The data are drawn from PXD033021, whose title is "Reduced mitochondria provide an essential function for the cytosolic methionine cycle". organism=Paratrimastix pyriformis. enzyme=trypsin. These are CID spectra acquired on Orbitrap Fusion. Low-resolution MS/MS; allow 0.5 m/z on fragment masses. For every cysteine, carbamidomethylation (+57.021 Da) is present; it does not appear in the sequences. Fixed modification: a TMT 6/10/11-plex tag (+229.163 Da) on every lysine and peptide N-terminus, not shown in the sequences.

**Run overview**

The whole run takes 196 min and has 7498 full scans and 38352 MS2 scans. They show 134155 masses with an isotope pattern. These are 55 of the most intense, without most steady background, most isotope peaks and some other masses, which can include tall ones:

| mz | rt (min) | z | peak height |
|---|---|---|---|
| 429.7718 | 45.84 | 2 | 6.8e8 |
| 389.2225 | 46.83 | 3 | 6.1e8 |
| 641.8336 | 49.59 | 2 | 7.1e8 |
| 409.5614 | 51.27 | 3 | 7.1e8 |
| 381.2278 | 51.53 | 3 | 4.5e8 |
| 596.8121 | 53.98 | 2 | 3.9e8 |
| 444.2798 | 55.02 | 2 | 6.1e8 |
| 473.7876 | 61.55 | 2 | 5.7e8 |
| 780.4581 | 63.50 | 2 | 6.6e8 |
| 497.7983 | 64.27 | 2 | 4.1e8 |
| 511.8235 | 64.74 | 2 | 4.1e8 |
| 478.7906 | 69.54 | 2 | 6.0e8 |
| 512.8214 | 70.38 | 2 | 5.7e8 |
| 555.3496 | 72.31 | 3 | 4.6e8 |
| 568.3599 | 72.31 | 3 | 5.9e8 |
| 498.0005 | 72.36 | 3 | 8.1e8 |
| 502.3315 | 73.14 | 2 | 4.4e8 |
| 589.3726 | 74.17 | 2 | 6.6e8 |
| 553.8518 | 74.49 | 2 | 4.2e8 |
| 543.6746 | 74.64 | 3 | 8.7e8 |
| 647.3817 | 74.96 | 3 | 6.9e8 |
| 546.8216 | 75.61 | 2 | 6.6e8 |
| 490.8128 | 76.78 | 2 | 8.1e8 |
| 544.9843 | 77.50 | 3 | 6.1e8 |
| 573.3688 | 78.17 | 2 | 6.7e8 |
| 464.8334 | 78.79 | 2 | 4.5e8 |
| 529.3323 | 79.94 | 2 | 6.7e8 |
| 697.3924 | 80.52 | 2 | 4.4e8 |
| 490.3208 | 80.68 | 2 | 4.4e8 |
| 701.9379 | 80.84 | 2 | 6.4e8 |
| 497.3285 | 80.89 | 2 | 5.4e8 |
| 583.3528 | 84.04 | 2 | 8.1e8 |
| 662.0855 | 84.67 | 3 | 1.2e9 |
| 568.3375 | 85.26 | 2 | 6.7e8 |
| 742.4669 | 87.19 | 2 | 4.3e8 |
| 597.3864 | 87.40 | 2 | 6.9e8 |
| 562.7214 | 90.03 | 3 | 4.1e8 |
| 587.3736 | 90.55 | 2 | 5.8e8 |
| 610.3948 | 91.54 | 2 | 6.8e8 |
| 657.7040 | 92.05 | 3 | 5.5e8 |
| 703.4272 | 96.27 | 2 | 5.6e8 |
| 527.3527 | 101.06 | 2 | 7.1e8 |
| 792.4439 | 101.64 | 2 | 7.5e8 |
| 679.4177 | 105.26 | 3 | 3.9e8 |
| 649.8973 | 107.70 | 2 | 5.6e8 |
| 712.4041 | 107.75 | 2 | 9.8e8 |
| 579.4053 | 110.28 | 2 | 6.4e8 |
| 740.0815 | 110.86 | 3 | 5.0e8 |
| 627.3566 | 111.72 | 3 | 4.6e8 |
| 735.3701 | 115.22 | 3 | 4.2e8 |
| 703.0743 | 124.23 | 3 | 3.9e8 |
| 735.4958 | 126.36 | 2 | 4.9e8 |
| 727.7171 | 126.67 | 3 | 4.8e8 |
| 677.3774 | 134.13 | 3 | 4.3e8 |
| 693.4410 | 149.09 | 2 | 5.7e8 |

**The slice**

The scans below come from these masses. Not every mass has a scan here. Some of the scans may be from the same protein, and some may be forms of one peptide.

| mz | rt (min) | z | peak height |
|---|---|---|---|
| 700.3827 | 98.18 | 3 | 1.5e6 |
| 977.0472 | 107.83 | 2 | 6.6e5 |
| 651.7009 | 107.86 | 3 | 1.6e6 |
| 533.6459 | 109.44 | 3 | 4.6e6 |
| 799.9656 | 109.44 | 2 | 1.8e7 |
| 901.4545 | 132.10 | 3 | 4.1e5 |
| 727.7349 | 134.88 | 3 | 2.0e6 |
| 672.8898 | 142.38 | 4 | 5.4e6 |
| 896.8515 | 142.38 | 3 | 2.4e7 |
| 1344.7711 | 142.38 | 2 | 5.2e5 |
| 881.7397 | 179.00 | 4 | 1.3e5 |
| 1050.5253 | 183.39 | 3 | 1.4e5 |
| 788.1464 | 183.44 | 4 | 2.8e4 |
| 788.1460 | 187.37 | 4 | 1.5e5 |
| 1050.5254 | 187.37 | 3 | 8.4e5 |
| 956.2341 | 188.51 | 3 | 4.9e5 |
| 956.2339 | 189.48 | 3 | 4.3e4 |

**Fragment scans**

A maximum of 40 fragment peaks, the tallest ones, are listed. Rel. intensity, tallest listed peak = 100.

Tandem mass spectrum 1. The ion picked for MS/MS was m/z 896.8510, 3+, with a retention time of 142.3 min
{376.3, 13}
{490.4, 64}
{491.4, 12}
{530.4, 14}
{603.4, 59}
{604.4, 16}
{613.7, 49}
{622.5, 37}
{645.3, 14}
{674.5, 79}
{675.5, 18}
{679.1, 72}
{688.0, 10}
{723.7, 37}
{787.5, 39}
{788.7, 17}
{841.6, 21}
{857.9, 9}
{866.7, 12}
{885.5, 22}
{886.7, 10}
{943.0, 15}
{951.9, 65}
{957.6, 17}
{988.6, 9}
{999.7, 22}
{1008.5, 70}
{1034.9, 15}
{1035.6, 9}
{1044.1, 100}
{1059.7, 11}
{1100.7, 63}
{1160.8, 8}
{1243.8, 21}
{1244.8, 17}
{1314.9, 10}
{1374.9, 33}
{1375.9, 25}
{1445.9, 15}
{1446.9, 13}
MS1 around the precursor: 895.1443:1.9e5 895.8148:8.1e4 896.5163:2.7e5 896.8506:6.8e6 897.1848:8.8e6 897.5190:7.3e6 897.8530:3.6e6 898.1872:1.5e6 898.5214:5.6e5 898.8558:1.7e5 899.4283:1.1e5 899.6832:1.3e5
Suggested sequence: VSQTPVFATTIAGNDGLLAINK (0.99)
Peak labels:
| m/z | ion |
|---|---|
| 376.3 | y1 |
| 490.4 | y2 |
| 491.4 | y2+i |
| 530.4 | b8²⁺ |
| 603.4 | y3 |
| 604.4 | y3+i |
| 622.5 | y10²⁺ |
| 645.3 | b4 |
| 674.5 | y4 |
| 675.5 | y4+i |
| 679.1 | b11-H2O²⁺ |
| 688.0 | b11²⁺ |
| 723.7 | b12²⁺ |
| 787.5 | y5 |
| 841.6 | b6 |
| 866.7 | b15²⁺ |
| 951.9 | b17²⁺ |
| 957.6 | y7 |
| 988.6 | b7 |
| 1008.5 | b18²⁺ |
| 1034.9 | b19-H2O²⁺ |
| 1059.7 | b8 |
| 1160.8 | b9 |
| 1243.8 | y10 |
| 1244.8 | y10+i |
| 1314.9 | y11 |
| 1374.9 | b11 |
| 1375.9 | b11+i |
| 1445.9 | b12 |
| 1446.9 | b12+i |

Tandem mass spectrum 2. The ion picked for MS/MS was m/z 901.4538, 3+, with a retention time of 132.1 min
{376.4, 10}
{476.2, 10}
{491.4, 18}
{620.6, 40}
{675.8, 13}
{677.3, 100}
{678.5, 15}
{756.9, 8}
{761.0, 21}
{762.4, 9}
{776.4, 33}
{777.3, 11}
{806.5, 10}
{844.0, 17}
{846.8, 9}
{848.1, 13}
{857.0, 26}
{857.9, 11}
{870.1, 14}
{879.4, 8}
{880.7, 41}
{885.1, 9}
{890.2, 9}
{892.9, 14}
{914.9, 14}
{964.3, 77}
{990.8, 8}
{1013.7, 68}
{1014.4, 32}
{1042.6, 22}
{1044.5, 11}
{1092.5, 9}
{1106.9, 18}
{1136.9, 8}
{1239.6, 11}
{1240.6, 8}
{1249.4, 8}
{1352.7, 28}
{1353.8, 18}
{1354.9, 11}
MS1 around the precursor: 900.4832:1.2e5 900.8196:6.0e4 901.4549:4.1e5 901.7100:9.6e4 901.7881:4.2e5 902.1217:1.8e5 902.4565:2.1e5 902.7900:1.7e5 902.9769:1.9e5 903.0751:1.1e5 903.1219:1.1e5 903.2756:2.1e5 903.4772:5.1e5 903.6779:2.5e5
Suggested sequence: SVTMNSENFICVTDVVGEDK (0.99)
Peak labels:
| m/z | ion |
|---|---|
| 376.4 | y1 |
| 491.4 | y2 |
| 620.6 | y3 or b9²⁺ |
| 675.8 | y10²⁺ |
| 677.3 | y4 |
| 678.5 | y4+i |
| 756.9 | b11²⁺ |
| 762.4 | b5 |
| 776.4 | y5 |
| 777.3 | y5+i |
| 806.5 | b12²⁺ |
| 848.1 | b13-H2O²⁺ |
| 857.0 | b13²⁺ |
| 914.9 | b14²⁺ |
| 964.3 | b15²⁺ |
| 1013.7 | b16²⁺ |
| 1092.5 | b8 |
| 1106.9 | b18²⁺ |
| 1239.6 | b9 |
| 1240.6 | b9+i |
| 1352.7 | b10 |
| 1353.8 | b10+i |

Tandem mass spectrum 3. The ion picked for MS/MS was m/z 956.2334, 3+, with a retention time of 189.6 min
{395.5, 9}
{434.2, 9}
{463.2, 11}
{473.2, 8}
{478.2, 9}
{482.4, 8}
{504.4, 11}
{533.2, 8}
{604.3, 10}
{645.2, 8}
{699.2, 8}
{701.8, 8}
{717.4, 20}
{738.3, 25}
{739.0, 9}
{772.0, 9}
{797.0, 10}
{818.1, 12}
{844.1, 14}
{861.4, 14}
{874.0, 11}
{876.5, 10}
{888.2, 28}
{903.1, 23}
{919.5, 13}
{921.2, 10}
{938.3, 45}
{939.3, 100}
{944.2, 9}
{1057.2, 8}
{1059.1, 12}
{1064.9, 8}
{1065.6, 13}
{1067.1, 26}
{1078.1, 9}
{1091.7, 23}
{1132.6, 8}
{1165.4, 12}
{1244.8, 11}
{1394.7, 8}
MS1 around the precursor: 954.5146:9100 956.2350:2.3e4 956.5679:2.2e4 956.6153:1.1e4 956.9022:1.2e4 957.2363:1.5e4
Suggested sequence: QAPVIPGQAPPLIQYFSLLLDK (0.60)
Peak labels:
| m/z | ion |
|---|---|
| 473.2 | y2-H2O |
| 533.2 | y7²⁺ |
| 604.3 | y3 |
| 699.2 | y4-H2O |
| 717.4 | y4 |
| 738.3 | b5 |
| 1065.6 | y17²⁺ |
| 1091.7 | b9 |
| 1132.6 | b19²⁺ |

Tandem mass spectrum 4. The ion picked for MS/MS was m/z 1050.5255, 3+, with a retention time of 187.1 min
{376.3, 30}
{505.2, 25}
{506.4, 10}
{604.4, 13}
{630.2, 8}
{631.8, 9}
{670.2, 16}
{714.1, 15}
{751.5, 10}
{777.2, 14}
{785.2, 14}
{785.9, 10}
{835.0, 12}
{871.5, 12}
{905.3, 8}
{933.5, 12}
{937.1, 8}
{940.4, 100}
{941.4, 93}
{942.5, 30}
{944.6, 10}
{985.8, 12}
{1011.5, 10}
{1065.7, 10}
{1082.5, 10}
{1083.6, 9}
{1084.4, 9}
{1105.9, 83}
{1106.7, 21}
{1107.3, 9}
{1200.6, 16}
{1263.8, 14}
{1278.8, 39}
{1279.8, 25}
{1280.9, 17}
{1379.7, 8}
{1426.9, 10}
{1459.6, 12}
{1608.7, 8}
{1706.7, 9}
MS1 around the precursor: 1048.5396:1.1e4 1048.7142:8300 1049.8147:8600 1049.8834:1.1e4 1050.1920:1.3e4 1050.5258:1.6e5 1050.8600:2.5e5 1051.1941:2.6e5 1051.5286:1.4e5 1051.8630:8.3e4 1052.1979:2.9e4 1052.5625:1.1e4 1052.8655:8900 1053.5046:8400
Suggested sequence: N(deam)GDIFYPPEFAQDFPVAMEFVEK (0.90)
Peak labels:
| m/z | ion |
|---|---|
| 376.3 | y1 |
| 505.2 | y2 |
| 604.4 | y3 |
| 630.2 | b4 |
| 751.5 | y4 |
| 777.2 | b5 |
| 835.0 | y12²⁺ |
| 940.4 | b6 |
| 1011.5 | y6 |
| 1065.7 | y7-NH3 |
| 1082.5 | y7 |
| 1105.9 | y17²⁺ |
| 1263.8 | b9 |
| 1278.8 | y9 |
| 1279.8 | y9+i |
| 1706.7 | b13-H2O |

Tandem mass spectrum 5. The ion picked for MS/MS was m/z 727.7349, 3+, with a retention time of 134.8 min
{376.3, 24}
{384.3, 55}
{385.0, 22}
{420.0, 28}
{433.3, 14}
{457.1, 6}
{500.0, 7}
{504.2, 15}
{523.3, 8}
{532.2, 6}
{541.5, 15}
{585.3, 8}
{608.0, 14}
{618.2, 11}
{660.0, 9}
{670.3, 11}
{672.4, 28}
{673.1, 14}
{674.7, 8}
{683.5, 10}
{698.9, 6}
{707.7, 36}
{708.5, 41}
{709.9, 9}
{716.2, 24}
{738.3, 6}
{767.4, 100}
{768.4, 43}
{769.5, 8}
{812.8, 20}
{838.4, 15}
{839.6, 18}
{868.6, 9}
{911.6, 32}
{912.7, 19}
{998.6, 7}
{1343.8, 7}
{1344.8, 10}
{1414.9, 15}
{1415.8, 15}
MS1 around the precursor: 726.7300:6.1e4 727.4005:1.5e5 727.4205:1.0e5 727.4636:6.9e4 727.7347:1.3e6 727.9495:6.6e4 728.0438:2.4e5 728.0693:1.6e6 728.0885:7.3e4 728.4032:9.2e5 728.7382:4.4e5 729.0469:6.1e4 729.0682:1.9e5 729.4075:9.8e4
Suggested sequence: INLIEVSTDEAPFM(ox)K (0.99)
Peak labels:
| m/z | ion |
|---|---|
| 376.3 | y1 |
| 384.3 | y4²⁺ |
| 420.0 | y5²⁺ |
| 457.1 | b2 |
| 500.0 | b7²⁺ |
| 523.3 | y2 |
| 541.5 | b8-H2O²⁺ or y7²⁺ |
| 608.0 | b9²⁺ |
| 670.3 | y3 |
| 672.4 | b10²⁺ |
| 683.5 | b4 |
| 698.9 | b11-H2O²⁺ |
| 707.7 | b11²⁺ |
| 767.4 | y4 |
| 768.4 | y4+i |
| 838.4 | y5 |
| 911.6 | b6 |
| 912.7 | b6+i |
| 998.6 | b7 |
| 1343.8 | b10 |
| 1414.9 | b11 |
| 1415.8 | b11+i |

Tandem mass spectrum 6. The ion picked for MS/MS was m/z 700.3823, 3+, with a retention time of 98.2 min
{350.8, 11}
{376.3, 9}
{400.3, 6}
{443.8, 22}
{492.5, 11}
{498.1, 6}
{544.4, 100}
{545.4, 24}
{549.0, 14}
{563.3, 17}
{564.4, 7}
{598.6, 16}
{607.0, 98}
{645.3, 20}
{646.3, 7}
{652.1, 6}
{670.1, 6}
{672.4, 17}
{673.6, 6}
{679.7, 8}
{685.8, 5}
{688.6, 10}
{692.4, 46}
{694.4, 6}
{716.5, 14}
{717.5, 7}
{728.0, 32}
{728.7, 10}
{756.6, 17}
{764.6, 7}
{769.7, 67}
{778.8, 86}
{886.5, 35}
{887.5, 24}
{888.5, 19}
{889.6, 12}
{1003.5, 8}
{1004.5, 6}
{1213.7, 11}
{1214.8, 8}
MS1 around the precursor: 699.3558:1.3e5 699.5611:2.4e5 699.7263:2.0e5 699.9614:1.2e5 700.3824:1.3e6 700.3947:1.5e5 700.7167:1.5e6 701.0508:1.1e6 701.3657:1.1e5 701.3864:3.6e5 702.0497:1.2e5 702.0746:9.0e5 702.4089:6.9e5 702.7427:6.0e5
Suggested sequence: AVYHWPLDGDATPAK (0.99)
Peak labels:
| m/z | ion |
|---|---|
| 350.8 | b4²⁺ |
| 376.3 | y1 |
| 400.3 | b2 |
| 443.8 | b5²⁺ |
| 492.5 | b6²⁺ |
| 544.4 | y3 |
| 549.0 | b7²⁺ |
| 563.3 | b3 |
| 564.4 | b3+i |
| 645.3 | y4 |
| 646.3 | y4+i |
| 672.4 | a4 |
| 692.4 | b10²⁺ |
| 694.4 | parent-H2O³⁺ |
| 716.5 | y5 |
| 717.5 | y5+i |
| 728.0 | b11²⁺ |
| 778.8 | b12²⁺ |
| 886.5 | b5 |
| 887.5 | b5+i |
| 1003.5 | y8 |
| 1004.5 | y8+i |
| 1213.7 | y10 |
| 1214.8 | y10+i |

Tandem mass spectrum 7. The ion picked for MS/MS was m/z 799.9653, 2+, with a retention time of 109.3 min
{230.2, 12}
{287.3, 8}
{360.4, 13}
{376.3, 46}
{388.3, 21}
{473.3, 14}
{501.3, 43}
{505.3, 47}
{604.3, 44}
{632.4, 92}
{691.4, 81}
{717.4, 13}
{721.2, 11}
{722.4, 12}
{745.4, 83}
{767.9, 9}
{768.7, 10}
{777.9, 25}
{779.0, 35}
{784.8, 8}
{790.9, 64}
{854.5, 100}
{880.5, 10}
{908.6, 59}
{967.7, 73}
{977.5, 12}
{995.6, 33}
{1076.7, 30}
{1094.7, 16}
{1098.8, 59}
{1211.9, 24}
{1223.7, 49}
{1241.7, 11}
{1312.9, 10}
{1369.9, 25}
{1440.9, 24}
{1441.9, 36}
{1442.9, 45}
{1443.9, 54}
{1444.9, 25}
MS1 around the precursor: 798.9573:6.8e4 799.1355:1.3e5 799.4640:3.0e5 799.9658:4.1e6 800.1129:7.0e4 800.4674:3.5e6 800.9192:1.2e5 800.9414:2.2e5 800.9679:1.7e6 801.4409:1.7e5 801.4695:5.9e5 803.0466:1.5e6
Suggested sequence: GTLMLYSVEK (0.99)
Peak labels:
| m/z | ion |
|---|---|
| 287.3 | b1 |
| 360.4 | a2 |
| 376.3 | y1 |
| 388.3 | b2 |
| 473.3 | a3 |
| 501.3 | b3 |
| 505.3 | y2 |
| 604.3 | y3 |
| 632.4 | b4 |
| 691.4 | y4 |
| 717.4 | a5 |
| 745.4 | b5 |
| 790.9 | parent-H2O²⁺ |
| 854.5 | y5 |
| 880.5 | a6 |
| 908.6 | b6 |
| 967.7 | y6 |
| 977.5 | b7-H2O |
| 995.6 | b7 |
| 1076.7 | b8-H2O |
| 1094.7 | b8 |
| 1098.8 | y7 |
| 1211.9 | y8 |
| 1223.7 | b9 |
| 1312.9 | y9 |

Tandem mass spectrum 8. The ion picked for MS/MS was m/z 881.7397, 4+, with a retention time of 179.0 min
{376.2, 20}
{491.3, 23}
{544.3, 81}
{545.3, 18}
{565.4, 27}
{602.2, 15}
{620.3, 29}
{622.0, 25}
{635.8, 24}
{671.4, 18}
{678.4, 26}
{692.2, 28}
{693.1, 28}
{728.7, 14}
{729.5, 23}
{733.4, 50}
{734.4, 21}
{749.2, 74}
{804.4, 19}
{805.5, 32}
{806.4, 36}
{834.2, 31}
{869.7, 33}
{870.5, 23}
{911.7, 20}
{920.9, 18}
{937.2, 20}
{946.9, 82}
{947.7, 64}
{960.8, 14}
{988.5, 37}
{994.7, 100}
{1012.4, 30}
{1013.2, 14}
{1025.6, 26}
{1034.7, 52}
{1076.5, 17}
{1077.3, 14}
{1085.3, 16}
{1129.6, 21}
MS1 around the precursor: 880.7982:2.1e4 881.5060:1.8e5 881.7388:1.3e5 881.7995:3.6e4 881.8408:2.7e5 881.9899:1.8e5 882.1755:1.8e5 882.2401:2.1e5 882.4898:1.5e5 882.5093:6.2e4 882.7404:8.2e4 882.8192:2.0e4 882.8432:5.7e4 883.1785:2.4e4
Suggested sequence: WISLDTLALITPTAVYHWPLDGDATPAK (0.60)
Peak labels:
| m/z | ion |
|---|---|
| 376.2 | y1 |
| 544.3 | y3 |
| 545.3 | y3+i |
| 729.5 | b4 |
| 994.7 | b16²⁺ |
| 1025.6 | y17-H2O²⁺ |
| 1034.7 | y17²⁺ |
| 1085.3 | y18²⁺ |
| 1129.6 | b8 |

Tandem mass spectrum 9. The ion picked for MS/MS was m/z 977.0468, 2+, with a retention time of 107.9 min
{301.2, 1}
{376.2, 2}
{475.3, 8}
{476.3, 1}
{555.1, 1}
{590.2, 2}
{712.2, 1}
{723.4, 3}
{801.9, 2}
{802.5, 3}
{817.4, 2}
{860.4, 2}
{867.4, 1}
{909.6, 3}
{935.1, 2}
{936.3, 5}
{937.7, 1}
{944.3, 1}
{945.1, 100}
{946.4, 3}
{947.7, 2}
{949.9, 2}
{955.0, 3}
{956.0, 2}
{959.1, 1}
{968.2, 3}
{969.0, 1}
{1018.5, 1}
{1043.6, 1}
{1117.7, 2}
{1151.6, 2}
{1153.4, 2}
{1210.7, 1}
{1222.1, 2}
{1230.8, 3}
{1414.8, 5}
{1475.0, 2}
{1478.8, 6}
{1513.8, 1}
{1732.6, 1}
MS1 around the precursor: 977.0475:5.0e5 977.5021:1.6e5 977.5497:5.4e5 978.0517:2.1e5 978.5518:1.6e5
Suggested sequence: GQGM(ox)IQIYNLDVK (0.90)
Peak labels:
| m/z | ion |
|---|---|
| 376.2 | y1 |
| 475.3 | y2 |
| 476.3 | y2+i |
| 817.4 | y5 |
| 860.4 | b6 |
| 968.2 | parent-H2O²⁺ |
| 1478.8 | b11 |

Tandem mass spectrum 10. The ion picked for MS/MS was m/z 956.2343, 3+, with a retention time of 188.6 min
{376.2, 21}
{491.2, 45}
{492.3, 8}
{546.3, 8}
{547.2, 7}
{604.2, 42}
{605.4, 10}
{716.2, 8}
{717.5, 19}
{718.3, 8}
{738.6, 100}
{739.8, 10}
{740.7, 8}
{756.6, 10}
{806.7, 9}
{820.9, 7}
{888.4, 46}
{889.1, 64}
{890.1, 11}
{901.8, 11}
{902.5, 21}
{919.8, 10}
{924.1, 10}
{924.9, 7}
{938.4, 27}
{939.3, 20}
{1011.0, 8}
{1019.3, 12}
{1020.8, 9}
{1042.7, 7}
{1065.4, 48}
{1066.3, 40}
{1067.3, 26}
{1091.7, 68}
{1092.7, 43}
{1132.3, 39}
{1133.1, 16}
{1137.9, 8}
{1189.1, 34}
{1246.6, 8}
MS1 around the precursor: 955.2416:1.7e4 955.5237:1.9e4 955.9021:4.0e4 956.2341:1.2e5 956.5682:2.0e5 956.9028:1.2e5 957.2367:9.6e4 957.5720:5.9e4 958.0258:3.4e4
Suggested sequence: QAPVIPGQAPPLIQYFSLLLDK (0.90)
Peak labels:
| m/z | ion |
|---|---|
| 376.2 | y1 |
| 491.2 | y2 |
| 492.3 | y2+i |
| 546.3 | b9²⁺ |
| 604.2 | y3 |
| 605.4 | y3+i |
| 717.5 | y4 |
| 718.3 | y4+i |
| 738.6 | b5 |
| 756.6 | b13²⁺ |
| 820.9 | b14²⁺ |
| 888.4 | y13²⁺ |
| 902.5 | b15²⁺ |
| 924.1 | y14²⁺ |
| 1019.3 | b17²⁺ |
| 1020.8 | b8 |
| 1065.4 | y17²⁺ |
| 1091.7 | b9 |
| 1092.7 | b9+i |
| 1132.3 | b19²⁺ |
| 1189.1 | b20²⁺ |

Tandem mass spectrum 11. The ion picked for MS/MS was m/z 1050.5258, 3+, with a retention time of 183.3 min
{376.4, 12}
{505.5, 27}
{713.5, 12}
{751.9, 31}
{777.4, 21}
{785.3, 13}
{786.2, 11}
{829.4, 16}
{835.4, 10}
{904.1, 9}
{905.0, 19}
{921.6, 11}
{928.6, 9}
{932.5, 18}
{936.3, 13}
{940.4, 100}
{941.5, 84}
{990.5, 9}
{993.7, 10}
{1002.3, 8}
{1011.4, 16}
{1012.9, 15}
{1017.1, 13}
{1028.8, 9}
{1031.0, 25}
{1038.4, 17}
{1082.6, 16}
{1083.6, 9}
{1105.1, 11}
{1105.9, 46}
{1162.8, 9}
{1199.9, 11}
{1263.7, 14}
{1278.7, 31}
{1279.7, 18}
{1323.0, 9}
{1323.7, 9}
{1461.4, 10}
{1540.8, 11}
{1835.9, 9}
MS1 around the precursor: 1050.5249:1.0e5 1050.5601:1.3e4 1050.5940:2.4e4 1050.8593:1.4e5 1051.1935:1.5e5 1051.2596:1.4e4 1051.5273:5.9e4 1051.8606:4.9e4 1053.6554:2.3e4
Same precursor as scan 4, but 4 min earlier. Recurring here: that scan's b6, b9, y1, y2, y7, y9, y12²⁺ and y17²⁺.
Suggested sequence: N(deam)GDIFYPPEFAQDFPVAMEFVEK (0.90)
Peak labels:
| m/z | ion |
|---|---|
| 376.4 | y1 |
| 505.5 | y2 |
| 713.5 | y10²⁺ |
| 777.4 | b5 |
| 835.4 | y12²⁺ |
| 936.3 | b14²⁺ |
| 940.4 | b6 |
| 1082.6 | y7 |
| 1083.6 | y7+i |
| 1105.9 | y17²⁺ |
| 1263.7 | b9 |
| 1278.7 | y9 |
| 1279.7 | y9+i |
| 1540.8 | y11 |

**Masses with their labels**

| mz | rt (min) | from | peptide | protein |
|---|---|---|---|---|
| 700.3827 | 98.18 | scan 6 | AVYHWPLDGDATPAK | Clathrin heavy chain (A0ABQ8U846) |
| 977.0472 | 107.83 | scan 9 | GQGM(ox)IQIYNLDVK | Clathrin heavy chain (A0ABQ8U846) |
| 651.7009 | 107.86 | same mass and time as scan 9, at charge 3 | GQGM(ox)IQIYNLDVK | Clathrin heavy chain (A0ABQ8U846) |
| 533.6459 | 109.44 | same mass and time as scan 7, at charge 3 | GTLMLYSVEK | Clathrin heavy chain (A0ABQ8U846) |
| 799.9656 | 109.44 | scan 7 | GTLMLYSVEK | Clathrin heavy chain (A0ABQ8U846) |
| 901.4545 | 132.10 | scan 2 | SVTMNSENFICVTDVVGEDK | Clathrin heavy chain (A0ABQ8U846) |
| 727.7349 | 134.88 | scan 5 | INLIEVSTDEAPFM(ox)K | Clathrin heavy chain (A0ABQ8U846) |
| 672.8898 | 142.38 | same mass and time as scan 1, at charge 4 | VSQTPVFATTIAGNDGLLAINK | Clathrin heavy chain (A0ABQ8U846) |
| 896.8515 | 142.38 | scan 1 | VSQTPVFATTIAGNDGLLAINK | Clathrin heavy chain (A0ABQ8U846) |
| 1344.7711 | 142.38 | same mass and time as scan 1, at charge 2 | VSQTPVFATTIAGNDGLLAINK | Clathrin heavy chain (A0ABQ8U846) |
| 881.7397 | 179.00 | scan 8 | WISLDTLALITPTAVYHWPLDGDATPAK (uncertain) | Clathrin heavy chain (A0ABQ8U846), if the peptide is right |
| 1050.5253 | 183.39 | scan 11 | N(deam)GDIFYPPEFAQDFPVAMEFVEK | Clathrin heavy chain (A0ABQ8U846) |
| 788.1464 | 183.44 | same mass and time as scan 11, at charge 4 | N(deam)GDIFYPPEFAQDFPVAMEFVEK | Clathrin heavy chain (A0ABQ8U846) |
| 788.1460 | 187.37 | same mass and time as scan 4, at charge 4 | N(deam)GDIFYPPEFAQDFPVAMEFVEK | Clathrin heavy chain (A0ABQ8U846) |
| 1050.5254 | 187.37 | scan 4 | N(deam)GDIFYPPEFAQDFPVAMEFVEK | Clathrin heavy chain (A0ABQ8U846) |
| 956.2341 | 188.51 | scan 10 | QAPVIPGQAPPLIQYFSLLLDK | Clathrin heavy chain (A0ABQ8U846) |
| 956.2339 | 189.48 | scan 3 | QAPVIPGQAPPLIQYFSLLLDK (uncertain) | Clathrin heavy chain (A0ABQ8U846), if the peptide is right |

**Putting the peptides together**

- Scans 1, 2, 4, 5, 6, 7, 9, 10 and 11: 8 peptides of Clathrin heavy chain (PAPYR_10260, A0ABQ8U846). These scans cover residues 28-47, 84-96, 126-140, 179-188, 224-261, 290-311 and 394-415 of its 1696 residues. Scans 3 and 8 may belong here too.